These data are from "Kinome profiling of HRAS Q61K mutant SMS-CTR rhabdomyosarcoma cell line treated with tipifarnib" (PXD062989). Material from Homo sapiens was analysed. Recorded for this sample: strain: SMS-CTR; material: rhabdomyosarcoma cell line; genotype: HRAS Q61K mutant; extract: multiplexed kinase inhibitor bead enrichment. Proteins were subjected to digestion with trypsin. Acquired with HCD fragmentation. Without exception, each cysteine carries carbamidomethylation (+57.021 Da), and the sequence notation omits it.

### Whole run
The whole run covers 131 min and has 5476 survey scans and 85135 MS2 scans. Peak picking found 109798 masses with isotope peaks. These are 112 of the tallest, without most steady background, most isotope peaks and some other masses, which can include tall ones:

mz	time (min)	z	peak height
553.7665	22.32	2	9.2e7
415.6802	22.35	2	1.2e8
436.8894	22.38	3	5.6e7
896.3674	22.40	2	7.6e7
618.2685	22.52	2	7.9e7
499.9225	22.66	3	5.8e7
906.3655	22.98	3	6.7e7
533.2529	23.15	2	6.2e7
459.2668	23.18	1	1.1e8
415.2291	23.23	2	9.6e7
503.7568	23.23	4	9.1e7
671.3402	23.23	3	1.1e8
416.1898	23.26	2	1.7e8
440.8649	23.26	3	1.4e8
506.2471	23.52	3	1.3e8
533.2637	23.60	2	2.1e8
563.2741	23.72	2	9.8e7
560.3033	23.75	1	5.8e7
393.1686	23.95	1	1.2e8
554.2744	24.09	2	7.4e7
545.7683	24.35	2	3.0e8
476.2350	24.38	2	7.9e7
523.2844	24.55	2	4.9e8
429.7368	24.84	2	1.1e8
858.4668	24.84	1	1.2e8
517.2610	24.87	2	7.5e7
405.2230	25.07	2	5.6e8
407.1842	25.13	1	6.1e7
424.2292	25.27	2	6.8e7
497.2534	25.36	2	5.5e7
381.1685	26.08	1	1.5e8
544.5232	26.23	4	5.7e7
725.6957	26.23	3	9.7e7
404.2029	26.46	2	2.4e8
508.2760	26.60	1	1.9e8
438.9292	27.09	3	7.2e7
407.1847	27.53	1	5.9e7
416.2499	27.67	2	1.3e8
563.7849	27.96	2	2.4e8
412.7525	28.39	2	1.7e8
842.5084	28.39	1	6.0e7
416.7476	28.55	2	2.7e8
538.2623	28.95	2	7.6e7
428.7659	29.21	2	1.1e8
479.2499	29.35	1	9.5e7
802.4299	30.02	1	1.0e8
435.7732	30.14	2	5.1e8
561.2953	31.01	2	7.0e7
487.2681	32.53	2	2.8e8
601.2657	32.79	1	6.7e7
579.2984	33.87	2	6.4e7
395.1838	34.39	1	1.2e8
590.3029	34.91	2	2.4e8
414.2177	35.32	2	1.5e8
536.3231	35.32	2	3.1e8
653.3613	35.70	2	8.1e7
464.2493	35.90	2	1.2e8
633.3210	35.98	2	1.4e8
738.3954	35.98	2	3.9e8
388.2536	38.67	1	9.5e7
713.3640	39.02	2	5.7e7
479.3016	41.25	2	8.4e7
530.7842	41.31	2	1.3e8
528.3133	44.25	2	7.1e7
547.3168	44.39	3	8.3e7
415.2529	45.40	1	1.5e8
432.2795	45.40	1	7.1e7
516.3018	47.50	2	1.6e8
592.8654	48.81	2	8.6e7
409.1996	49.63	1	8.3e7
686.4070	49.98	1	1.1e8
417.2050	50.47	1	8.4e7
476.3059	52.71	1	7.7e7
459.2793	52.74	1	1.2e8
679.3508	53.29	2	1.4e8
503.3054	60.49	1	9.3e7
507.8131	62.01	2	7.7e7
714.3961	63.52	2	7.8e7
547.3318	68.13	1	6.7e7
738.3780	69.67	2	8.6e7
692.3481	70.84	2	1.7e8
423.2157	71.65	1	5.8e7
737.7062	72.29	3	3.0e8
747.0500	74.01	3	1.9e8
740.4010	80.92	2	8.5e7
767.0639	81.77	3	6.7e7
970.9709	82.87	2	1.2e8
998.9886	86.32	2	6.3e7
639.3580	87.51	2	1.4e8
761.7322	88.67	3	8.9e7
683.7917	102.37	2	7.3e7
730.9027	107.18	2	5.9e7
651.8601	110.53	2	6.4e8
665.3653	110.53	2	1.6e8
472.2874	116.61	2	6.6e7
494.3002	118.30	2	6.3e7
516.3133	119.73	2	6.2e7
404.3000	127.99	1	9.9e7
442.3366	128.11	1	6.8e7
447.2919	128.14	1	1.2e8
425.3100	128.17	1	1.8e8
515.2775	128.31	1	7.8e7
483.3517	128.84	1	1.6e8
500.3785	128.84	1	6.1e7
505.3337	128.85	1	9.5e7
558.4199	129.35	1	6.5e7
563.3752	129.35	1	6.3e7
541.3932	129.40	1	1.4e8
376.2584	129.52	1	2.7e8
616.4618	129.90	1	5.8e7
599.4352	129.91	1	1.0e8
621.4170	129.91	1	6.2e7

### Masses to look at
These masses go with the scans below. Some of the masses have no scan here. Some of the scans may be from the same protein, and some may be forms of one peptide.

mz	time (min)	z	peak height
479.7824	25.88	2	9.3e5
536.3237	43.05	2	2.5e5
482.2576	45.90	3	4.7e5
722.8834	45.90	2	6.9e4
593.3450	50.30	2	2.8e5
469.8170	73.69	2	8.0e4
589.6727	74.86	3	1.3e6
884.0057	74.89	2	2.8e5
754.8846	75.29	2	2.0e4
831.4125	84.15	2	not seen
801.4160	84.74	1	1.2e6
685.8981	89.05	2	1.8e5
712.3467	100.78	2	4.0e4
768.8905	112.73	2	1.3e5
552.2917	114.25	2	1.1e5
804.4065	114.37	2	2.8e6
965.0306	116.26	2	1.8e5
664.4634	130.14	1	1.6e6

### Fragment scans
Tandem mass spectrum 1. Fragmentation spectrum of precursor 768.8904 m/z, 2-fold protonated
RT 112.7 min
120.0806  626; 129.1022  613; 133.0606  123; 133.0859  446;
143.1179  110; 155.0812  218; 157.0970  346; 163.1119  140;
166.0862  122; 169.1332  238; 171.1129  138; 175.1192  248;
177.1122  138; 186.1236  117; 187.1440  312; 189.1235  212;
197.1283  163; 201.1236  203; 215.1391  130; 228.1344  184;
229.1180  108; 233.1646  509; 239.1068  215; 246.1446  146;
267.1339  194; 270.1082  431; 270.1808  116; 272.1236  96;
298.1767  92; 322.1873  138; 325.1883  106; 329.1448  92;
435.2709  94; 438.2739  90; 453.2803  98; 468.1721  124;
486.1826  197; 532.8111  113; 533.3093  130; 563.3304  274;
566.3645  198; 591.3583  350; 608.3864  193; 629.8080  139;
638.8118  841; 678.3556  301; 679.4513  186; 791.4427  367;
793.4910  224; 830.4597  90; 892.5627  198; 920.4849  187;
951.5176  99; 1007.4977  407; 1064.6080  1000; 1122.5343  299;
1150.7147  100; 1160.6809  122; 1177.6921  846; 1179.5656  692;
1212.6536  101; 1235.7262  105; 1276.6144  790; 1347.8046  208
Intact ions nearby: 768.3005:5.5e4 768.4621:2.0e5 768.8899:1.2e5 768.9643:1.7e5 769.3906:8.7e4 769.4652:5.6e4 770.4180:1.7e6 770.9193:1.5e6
ID: LFPGDSEIDQLFR
Match probability: 0.99
From: Cyclin-dependent kinase 2 (CDK2, P24941) (or a close relative)
Ion assignments: y11++ at 638.8118; y11+ at 1276.6144; y10+ at 1179.5656; immonium F at 120.0806; a2+ at 233.1646; int. PGD at 270.1082; y6+ at 791.4427; y5+ at 678.3556; y9+ at 1122.5343; y4+ at 563.3304; y1+ at 175.1192; int. PGDSE at 486.1826; y7+ at 920.4849; y11-H2O++ at 629.8080; y2+ at 322.1873; y3+ at 435.2709

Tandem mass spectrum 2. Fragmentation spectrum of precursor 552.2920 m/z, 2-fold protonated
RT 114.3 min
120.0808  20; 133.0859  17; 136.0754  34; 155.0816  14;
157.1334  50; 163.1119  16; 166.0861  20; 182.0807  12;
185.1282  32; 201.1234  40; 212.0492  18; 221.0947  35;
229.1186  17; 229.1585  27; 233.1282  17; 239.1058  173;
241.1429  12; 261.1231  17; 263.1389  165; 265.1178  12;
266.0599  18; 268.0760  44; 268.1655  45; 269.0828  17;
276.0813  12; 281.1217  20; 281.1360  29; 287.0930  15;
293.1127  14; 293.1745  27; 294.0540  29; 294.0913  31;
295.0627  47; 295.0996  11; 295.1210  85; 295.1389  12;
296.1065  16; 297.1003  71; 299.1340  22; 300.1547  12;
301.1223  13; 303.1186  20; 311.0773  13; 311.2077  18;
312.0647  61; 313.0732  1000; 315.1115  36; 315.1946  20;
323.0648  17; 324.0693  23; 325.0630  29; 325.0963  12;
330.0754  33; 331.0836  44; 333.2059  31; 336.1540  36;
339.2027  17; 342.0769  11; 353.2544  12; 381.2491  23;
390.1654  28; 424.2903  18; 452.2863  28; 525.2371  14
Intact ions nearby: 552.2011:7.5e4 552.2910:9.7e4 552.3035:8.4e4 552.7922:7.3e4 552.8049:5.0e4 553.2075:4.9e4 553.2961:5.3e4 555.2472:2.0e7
ID: APGLLPYEPF
Match probability: 0.55
From: Muscle, skeletal receptor tyrosine-protein kinase (MUSK, O15146), if the peptide is right
Ion assignments: y2+ at 263.1389; immonium Y at 136.0754; b5+ at 452.2863; immonium F at 120.0808; y1+ at 166.0861; a5+ at 424.2903; a4+ at 311.2077; b4+ at 339.2027

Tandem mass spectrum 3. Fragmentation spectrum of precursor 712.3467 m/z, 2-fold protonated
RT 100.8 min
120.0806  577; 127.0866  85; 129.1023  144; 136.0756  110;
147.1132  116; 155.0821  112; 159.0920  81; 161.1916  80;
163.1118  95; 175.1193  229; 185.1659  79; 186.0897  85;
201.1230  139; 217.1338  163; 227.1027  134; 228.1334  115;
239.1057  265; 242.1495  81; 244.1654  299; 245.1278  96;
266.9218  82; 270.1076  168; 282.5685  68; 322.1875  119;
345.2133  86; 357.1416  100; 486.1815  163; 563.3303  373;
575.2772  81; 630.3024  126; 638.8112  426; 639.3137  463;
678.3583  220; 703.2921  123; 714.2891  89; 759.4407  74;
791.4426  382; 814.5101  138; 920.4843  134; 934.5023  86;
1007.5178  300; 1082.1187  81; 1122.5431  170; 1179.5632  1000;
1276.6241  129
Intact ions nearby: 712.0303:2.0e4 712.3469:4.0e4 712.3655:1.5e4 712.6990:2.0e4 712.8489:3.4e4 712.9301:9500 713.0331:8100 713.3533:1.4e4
Relative to scan 1, this peptide measures about 113.09 Da lighter. Shared peaks include that scan's y4+, y5+, y6+, y7+, y9+, y10+, y11+ and y11++.
ID: FPGDSEIDQLFR
Match probability: 0.99
From: Cyclin-dependent kinase 2 (CDK2, P24941) (or a close relative)
Ion assignments: y10+ at 1179.5632; immonium F at 120.0806; y11++ 13C at 639.3137; y11++ at 638.8112; y6+ at 791.4426; y4+ at 563.3303; y8+ at 1007.5178; y1+ at 175.1193; y5+ at 678.3583; y9+ at 1122.5431; int. PGD at 270.1076; int. PGDSE at 486.1815; a2+ at 217.1338; y7+ at 920.4843; y11+ at 1276.6241; y11-NH3++ at 630.3024; y2+ at 322.1875; int. PG at 155.0821; int. PGDS at 357.1416; b2+ at 245.1278; int. PG-CO at 127.0866; int. QL at 242.1495

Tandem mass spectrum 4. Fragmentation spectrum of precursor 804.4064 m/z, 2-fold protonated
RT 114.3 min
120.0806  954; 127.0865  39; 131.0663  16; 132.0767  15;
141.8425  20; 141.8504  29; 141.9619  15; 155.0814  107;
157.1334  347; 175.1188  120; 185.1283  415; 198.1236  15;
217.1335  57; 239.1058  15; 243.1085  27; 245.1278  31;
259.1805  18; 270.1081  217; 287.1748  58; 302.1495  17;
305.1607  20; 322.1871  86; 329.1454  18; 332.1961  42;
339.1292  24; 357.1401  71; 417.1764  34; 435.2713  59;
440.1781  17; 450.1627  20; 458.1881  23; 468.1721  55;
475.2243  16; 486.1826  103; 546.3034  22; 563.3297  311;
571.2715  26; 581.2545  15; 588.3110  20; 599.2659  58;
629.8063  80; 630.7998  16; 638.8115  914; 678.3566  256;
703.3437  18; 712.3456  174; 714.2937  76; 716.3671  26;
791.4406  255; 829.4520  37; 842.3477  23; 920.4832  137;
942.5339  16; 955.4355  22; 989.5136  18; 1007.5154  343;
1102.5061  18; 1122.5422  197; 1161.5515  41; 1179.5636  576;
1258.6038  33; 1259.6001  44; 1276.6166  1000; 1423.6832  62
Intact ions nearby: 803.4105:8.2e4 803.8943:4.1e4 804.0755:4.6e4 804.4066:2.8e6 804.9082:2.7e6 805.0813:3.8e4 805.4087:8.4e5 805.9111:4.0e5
Against scan 1, the neutral mass is about 71.03 Da heavier. Shared peaks include that scan's y4+, y5+, y6+, y7+, y9+, y10+, y11+ and y11++.
ID: ALFPGDSEIDQLFR
Match probability: 0.99
From: Cyclin-dependent kinase 2 (CDK2, P24941) (or a close relative)
Ion assignments: y11+ at 1276.6166; immonium F at 120.0806; y11++ at 638.8115; y10+ at 1179.5636; b2+ at 185.1283; a2+ at 157.1334; y8+ at 1007.5154; y4+ at 563.3297; y5+ at 678.3566; y6+ at 791.4406; int. PGD at 270.1081; y9+ at 1122.5422; y12++ at 712.3456; y7+ at 920.4832; y1+ at 175.1188; int. PG at 155.0814; int. PGDSE at 486.1826; y2+ at 322.1871; y11-H2O++ at 629.8063; int. PGDS at 357.1401; y12+ at 1423.6832; y3+ at 435.2713; int. PGDSEI at 599.2659; int. FP-CO at 217.1335; y11-NH3+ at 1259.6001; b3+ at 332.1961; y10-H2O+ at 1161.5515; int. PG-CO at 127.0865; int. FPGD at 417.1764; y11-H2O+ at 1258.6038; int. FP at 245.1278; y4-NH3+ at 546.3034; y2-NH3+ at 305.1607; y12-H2O++ at 703.3437; y8-H2O+ at 989.5136; int. FPG at 302.1495

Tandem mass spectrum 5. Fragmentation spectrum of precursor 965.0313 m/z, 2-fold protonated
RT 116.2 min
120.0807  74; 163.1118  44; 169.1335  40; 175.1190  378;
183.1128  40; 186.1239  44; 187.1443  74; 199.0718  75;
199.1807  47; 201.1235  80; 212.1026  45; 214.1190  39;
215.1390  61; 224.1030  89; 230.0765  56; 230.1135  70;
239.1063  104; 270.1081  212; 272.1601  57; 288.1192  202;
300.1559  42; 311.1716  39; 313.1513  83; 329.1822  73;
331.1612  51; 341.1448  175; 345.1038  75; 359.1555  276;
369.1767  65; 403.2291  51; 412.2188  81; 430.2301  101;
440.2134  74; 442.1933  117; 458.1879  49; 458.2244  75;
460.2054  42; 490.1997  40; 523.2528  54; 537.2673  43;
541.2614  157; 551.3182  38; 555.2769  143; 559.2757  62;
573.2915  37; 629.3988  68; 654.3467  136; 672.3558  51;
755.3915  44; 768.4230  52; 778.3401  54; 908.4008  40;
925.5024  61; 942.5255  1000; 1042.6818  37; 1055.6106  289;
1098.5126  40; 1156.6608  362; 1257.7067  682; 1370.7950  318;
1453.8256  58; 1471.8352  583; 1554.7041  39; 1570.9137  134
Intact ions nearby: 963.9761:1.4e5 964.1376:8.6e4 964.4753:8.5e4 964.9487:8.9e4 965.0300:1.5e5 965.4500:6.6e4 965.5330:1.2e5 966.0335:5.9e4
ID: ESAAVTLTTLPSELLLDR
Match probability: 0.99
From: Muscle, skeletal receptor tyrosine-protein kinase (MUSK, O15146)
Ion assignments: y8+ at 942.5255; y11+ at 1257.7067; y13+ at 1471.8352; y1+ at 175.1190; y10+ at 1156.6608; y12+ at 1370.7950; y9+ at 1055.6106; b4+ at 359.1555; b3-H2O+ at 270.1081; b3+ at 288.1192; b4-H2O+ at 341.1448; b6-H2O+ at 541.2614; b7-H2O+ at 654.3467; y14+ at 1570.9137; a5+ at 430.2301; int. VT at 201.1235; b2-H2O+ at 199.0718; b5+ at 458.2244; int. TL-CO at 187.1443; b5-H2O+ at 440.2134; int. SAAV at 329.1822; int. SAA at 230.1135; y5+ at 629.3988; b6+ at 559.2757; int. TL at 215.1390; y8-NH3+ at 925.5024; y13-H2O+ at 1453.8256; int. AVT at 272.1601; y3+ at 403.2291; b7+ at 672.3558; a4+ at 331.1612; int. SAA-H2O at 212.1026; b8-H2O+ at 755.3915; int. VT-H2O at 183.1128

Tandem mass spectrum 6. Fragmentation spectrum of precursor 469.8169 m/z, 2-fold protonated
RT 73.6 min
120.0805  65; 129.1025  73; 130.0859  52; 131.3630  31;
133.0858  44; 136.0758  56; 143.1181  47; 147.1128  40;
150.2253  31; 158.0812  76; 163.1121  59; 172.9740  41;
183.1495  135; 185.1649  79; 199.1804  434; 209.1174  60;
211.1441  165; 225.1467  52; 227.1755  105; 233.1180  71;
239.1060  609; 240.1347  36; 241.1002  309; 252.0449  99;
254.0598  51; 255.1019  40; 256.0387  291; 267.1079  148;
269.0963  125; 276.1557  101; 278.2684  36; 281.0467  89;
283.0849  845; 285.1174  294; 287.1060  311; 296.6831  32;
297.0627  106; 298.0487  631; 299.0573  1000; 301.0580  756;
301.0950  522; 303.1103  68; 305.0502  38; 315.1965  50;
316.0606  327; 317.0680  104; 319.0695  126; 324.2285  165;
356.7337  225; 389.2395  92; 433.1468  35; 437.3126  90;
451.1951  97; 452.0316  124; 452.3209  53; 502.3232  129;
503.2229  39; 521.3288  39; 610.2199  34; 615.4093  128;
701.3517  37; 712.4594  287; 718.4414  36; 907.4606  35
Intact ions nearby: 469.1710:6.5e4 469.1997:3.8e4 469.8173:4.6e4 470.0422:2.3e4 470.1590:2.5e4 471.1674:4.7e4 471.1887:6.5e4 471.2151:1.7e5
ID: LLPLLIEK
Match probability: 0.99
From: MMS19 nucleotide excision repair protein homolog (MMS19, Q96T76)
Ion assignments: a2+ at 199.1804; y6+ at 712.4594; y6++ at 356.7337; b3+ at 324.2285; y4+ at 502.3232; y5+ at 615.4093; b2+ at 227.1755; y2+ at 276.1557; y3+ at 389.2395; b4+ at 437.3126; y1-H2O+ at 129.1025; y1-NH3+ at 130.0859; y1+ at 147.1128

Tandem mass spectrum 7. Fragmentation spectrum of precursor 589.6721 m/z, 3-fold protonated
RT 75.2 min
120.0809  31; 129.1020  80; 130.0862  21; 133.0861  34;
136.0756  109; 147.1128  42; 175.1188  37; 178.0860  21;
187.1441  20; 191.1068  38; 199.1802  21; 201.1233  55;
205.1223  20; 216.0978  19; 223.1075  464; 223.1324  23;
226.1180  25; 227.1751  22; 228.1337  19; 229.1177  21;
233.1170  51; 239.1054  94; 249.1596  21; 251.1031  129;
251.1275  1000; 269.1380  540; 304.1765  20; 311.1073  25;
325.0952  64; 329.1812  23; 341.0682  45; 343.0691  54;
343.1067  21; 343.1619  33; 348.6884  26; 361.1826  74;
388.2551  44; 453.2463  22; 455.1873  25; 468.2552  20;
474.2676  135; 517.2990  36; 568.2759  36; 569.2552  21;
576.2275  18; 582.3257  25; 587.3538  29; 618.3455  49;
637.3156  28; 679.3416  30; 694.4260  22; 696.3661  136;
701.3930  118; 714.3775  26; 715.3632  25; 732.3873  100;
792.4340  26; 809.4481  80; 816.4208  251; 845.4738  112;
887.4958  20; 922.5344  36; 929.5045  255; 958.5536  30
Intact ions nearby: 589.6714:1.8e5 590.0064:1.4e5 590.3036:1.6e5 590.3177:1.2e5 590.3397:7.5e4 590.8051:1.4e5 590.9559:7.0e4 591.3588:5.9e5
ID: DLKPQNLLINTEGAIK
Match probability: 0.99
From: Cyclin-dependent kinase 2 (CDK2, P24941)
Ion assignments: b6+ at 696.3661; y8+ at 845.4738; y7+ at 732.3873; b7+ at 809.4481; y1-H2O+ at 129.1020; a2+ at 201.1233; y6+ at 618.3455; y4+ at 388.2551; y1+ at 147.1128; b8+ at 922.5344; y5+ at 517.2990; b6-NH3+ at 679.3416; y9+ at 958.5536; y7-H2O+ at 714.3775; b7-NH3+ at 792.4340; b6++ at 348.6884; y7-NH3+ at 715.3632; b5+ at 582.3257; y1-NH3+ at 130.0862; b2+ at 229.1177
Likely also present: SYLDNILGER (2+), giving y1+ at 175.1188; b2+ at 251.1031; y3+ at 361.1826; y4+ at 474.2676; y5+ at 587.3538; y6+ at 701.3930; y7+ at 816.4208; y8+ at 929.5045

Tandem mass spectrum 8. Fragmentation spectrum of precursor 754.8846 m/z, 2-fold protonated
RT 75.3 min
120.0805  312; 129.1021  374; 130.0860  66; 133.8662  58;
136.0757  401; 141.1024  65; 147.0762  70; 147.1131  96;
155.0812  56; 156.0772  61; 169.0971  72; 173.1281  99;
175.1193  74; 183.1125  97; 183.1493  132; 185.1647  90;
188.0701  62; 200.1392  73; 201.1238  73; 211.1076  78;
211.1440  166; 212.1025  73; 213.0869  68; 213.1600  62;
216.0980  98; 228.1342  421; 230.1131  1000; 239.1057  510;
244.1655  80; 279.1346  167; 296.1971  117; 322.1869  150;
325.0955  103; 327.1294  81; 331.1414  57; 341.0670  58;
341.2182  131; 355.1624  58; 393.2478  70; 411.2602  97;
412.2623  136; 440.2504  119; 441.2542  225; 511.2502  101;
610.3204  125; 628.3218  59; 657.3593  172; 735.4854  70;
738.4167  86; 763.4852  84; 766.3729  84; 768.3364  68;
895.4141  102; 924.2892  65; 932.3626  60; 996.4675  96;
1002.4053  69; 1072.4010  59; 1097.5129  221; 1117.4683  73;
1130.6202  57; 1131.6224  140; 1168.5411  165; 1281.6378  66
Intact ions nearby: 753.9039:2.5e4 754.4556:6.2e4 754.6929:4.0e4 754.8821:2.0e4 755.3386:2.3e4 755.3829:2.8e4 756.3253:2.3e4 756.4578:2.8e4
ID: INLATTELESDFR
Match probability: 0.99
From: Conserved oligomeric Golgi complex subunit 4 (COG4, Q9H9E3)
Ion assignments: b2+ at 228.1342; immonium F at 120.0805; y9+ at 1097.5129; y10+ at 1168.5411; y2+ at 322.1869; b3+ at 341.2182; y7+ at 895.4141; y8+ at 996.4675; y6+ at 766.3729; b2-NH3+ at 211.1076; y1+ at 175.1193; a2+ at 200.1392; y11+ at 1281.6378

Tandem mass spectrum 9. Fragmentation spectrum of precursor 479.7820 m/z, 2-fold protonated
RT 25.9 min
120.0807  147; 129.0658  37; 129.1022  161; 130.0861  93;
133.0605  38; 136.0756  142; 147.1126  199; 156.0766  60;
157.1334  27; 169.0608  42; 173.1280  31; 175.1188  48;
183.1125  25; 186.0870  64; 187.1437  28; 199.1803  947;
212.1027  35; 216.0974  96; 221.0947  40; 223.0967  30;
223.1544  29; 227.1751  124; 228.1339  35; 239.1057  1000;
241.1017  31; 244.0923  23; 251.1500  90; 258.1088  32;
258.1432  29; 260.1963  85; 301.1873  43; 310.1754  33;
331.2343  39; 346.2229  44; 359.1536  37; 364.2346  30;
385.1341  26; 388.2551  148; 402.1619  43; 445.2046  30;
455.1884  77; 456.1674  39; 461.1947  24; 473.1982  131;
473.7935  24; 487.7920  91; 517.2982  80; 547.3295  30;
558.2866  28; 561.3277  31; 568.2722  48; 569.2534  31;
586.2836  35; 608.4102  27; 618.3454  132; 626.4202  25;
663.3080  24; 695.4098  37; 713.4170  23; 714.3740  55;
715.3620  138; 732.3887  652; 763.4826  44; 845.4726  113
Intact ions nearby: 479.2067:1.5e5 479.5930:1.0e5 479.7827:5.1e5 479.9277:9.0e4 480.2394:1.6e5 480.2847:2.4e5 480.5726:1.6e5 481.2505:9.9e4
Relative to scan 7, this peptide measures about 808.45 Da lighter. Shared peaks include that scan's y1+, y4+, y5+, y6+, y7+ and y8+.
ID: LINTEGAIK
Match probability: 0.99
From: Cyclin-dependent kinase 2 (CDK2, P24941)
Ion assignments: a2+ at 199.1803; y7+ at 732.3887; y1+ at 147.1126; y1-H2O+ at 129.1022; y4+ at 388.2551; y7-NH3+ at 715.3620; y6+ at 618.3454; b2+ at 227.1751; y8+ at 845.4726; int. NT at 216.0974; y1-NH3+ at 130.0861; y2+ at 260.1963; y5+ at 517.2982; y7-H2O+ at 714.3740; int. NTEG at 402.1619; y3+ at 331.2343; int. TEGA at 359.1536; int. GA at 129.0658; int. IN at 228.1339; int. EGA at 258.1088

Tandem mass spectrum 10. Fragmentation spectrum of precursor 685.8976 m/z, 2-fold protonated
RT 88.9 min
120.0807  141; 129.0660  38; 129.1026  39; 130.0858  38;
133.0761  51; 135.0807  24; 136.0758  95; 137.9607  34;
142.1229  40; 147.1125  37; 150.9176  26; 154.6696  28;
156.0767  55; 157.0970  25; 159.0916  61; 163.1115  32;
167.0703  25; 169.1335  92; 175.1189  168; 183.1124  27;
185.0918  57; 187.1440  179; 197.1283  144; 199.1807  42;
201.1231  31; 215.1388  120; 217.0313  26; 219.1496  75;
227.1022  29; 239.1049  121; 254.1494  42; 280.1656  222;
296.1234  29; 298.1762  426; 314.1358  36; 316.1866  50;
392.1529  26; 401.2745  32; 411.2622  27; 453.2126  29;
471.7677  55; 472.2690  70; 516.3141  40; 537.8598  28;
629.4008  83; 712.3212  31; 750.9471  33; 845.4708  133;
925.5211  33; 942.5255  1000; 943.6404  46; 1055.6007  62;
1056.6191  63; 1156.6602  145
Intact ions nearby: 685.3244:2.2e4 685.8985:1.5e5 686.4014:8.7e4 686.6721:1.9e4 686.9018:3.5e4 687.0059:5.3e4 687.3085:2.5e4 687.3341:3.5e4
Compared with scan 5, this peptide measures about 558.27 Da lighter. The peaks in common include that scan's y1+, y5+, y8+, y9+ and y10+.
ID: LTTLPSELLLDR
Match probability: 0.99
From: Muscle, skeletal receptor tyrosine-protein kinase (MUSK, O15146)
Ion assignments: y8+ at 942.5255; b3-H2O+ at 298.1762; a2+ at 187.1440; y1+ at 175.1189; y10+ at 1156.6602; b2-H2O+ at 197.1283; y7+ at 845.4708; b2+ at 215.1388; y5+ at 629.4008; y9+ at 1055.6007; int. PS at 185.0918; y8++ at 471.7677; b3+ at 316.1866; y4+ at 516.3141; int. PSE at 314.1358; int. PSE-H2O at 296.1234; b4-H2O+ at 411.2622; int. PS-CO at 157.0970

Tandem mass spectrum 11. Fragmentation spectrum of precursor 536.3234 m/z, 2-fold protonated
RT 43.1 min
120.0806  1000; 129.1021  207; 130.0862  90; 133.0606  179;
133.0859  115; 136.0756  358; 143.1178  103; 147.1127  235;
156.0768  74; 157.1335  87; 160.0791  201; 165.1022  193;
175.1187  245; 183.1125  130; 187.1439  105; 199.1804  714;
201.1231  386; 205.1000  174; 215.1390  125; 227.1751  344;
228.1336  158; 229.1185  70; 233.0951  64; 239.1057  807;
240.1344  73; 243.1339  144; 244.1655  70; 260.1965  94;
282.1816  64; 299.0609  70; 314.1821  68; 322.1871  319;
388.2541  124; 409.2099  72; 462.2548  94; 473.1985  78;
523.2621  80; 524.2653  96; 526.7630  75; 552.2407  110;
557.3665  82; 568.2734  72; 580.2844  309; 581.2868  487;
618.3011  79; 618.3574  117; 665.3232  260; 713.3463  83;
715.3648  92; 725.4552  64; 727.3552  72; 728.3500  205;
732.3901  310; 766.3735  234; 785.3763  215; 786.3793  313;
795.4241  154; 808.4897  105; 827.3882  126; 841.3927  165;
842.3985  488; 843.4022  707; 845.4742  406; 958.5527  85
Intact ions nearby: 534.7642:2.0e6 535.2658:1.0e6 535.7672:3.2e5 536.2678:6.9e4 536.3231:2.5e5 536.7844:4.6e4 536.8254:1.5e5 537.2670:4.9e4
Against scan 9, the neutral mass is about 113.08 Da heavier. Recurring here: that scan's b2+, y1+, y2+, y4+, y7+ and y8+.
ID: LLINTEGAIK
Match probability: 0.99
From: Cyclin-dependent kinase 2 (CDK2, P24941)
Ion assignments: a2+ at 199.1804; y8+ at 845.4742; b2+ at 227.1751; y7+ at 732.3901; y1+ at 147.1127; y1-H2O+ at 129.1021; b8-NH3+ at 795.4241; y4+ at 388.2541; y2+ at 260.1965; y7-NH3+ at 715.3648; y1-NH3+ at 130.0862; y9+ at 958.5527

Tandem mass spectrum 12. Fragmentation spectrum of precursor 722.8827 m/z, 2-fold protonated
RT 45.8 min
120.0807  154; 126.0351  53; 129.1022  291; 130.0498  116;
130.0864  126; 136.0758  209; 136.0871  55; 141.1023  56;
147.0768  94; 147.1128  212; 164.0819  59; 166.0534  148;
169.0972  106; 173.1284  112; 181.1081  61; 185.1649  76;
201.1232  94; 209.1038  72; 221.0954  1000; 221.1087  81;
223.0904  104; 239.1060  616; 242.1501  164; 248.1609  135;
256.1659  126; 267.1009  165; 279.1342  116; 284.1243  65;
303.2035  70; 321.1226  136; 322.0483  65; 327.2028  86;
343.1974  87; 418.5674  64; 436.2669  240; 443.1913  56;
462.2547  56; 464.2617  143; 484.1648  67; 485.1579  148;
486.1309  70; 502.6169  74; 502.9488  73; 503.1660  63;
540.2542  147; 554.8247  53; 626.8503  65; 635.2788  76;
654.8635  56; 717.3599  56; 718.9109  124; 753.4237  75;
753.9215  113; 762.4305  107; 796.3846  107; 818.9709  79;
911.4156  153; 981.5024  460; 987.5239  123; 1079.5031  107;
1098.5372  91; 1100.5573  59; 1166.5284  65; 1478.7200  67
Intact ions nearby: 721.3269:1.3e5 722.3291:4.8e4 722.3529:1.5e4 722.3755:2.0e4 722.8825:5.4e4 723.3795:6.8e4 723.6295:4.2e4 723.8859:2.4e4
ID: AALAHPFFQDVTK
Match probability: 0.99
From: Cyclin-dependent kinase 2 (CDK2, P24941)
Ion assignments: y8+ at 981.5024; y1-H2O+ at 129.1022; a5+ at 436.2669; y1+ at 147.1128; immonium F at 120.0807; b5+ at 464.2617; y2+ at 248.1609; b3+ at 256.1659; y1-NH3+ at 130.0864; b10+ at 1098.5372; b4+ at 327.2028; y9-H2O+ at 1100.5573; y4+ at 462.2547

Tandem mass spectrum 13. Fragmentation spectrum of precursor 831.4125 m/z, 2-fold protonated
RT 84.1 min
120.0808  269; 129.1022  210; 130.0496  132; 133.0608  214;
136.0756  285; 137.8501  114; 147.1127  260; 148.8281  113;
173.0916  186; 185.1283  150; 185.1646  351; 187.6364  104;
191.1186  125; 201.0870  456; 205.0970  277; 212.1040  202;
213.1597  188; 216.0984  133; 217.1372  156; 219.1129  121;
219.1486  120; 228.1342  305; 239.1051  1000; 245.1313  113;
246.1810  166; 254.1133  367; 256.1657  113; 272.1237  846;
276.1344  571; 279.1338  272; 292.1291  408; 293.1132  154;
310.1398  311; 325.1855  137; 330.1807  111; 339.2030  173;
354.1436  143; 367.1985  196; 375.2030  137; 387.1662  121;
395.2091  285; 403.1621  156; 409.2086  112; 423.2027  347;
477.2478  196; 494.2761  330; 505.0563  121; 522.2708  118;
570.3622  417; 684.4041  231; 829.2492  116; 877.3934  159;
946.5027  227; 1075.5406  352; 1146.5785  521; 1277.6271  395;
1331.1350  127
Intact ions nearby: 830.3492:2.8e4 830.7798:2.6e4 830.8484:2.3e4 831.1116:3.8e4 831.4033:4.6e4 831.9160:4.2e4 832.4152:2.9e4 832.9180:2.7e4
ID: EAALMAEFDNPNIVK
Match probability: 0.99
From: Muscle, skeletal receptor tyrosine-protein kinase (MUSK, O15146)
Ion assignments: b3+ at 272.1237; y10+ at 1146.5785; b2+ at 201.0870; y5+ at 570.3622; y11+ at 1277.6271; b3-H2O+ at 254.1133; y9+ at 1075.5406; immonium F at 120.0808; y1+ at 147.1127; y6+ at 684.4041; y8+ at 946.5027; y1-H2O+ at 129.1022; b4-H2O+ at 367.1985; a2+ at 173.0916; y2+ at 246.1810; int. PNI at 325.1855; int. AAL at 256.1657

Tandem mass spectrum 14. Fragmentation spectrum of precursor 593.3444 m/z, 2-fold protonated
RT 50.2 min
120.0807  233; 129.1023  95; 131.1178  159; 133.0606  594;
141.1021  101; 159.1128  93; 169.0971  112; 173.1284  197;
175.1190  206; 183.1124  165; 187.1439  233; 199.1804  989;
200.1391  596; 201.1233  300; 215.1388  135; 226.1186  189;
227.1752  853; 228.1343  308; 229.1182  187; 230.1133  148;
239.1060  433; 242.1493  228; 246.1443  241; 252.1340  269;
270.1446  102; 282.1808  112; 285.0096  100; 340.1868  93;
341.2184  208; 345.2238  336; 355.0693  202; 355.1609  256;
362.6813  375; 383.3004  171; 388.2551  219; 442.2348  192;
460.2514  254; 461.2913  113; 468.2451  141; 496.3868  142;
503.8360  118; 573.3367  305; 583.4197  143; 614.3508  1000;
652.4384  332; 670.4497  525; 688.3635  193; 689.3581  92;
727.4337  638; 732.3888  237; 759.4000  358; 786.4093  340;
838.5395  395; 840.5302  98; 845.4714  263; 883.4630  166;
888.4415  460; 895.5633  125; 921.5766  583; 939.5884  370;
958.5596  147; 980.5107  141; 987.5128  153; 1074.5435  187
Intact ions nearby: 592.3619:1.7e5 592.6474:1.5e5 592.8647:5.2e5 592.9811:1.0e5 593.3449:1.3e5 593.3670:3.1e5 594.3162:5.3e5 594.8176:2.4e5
Relative to scan 11, the neutral mass is about 114.04 Da heavier. Recurring here: scan 11's y4+, y7+, y8+ and y9+. Moved by the same mass: that scan's b2+ to 341.2184 (b3+ here).
ID: NLLINTEGAIK
Match probability: 0.65
From: Cyclin-dependent kinase 2 (CDK2, P24941), if the peptide is right
Ion assignments: a2+ at 200.1391; b2+ at 228.1343; y8+ at 845.4714; y7+ at 732.3888; y4+ at 388.2551; b3+ at 341.2184; y9+ at 958.5596; y1-H2O+ at 129.1023

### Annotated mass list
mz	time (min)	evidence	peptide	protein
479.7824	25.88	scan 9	LINTEGAIK	CDK2
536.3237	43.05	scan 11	LLINTEGAIK	CDK2
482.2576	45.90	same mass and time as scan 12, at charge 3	AALAHPFFQDVTK	CDK2
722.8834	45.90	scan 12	AALAHPFFQDVTK	CDK2
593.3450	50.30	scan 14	NLLINTEGAIK (uncertain)	CDK2, if the peptide is right
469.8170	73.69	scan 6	LLPLLIEK	MMS19
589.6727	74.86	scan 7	DLKPQNLLINTEGAIK	CDK2
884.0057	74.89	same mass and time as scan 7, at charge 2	DLKPQNLLINTEGAIK	CDK2
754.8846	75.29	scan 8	INLATTELESDFR	COG4
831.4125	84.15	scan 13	EAALMAEFDNPNIVK	MUSK
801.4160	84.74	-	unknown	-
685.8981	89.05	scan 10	LTTLPSELLLDR	MUSK
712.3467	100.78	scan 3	FPGDSEIDQLFR	CDK2 (or a close relative)
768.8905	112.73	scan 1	LFPGDSEIDQLFR	CDK2 (or a close relative)
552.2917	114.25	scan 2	APGLLPYEPF (uncertain)	MUSK, if the peptide is right
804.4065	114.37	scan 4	ALFPGDSEIDQLFR	CDK2 (or a close relative)
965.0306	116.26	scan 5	ESAAVTLTTLPSELLLDR	MUSK
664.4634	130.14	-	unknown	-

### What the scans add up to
- Scans 1, 3, 4, 7, 9, 11 and 12: 7 peptides of Cyclin-dependent kinase 2 (CDK2, P24941). These scans cover residues 127-142, 201-214 and 279-291 of its 298 residues. 3 of the peptides could also come from a close relative. Scan 14 may belong here too.
- Scans 5, 10 and 13: 3 peptides of Muscle, skeletal receptor tyrosine-protein kinase (MUSK, O15146). These scans cover residues 530-547 and 626-640 of its 869 residues. Scan 2 may belong here too.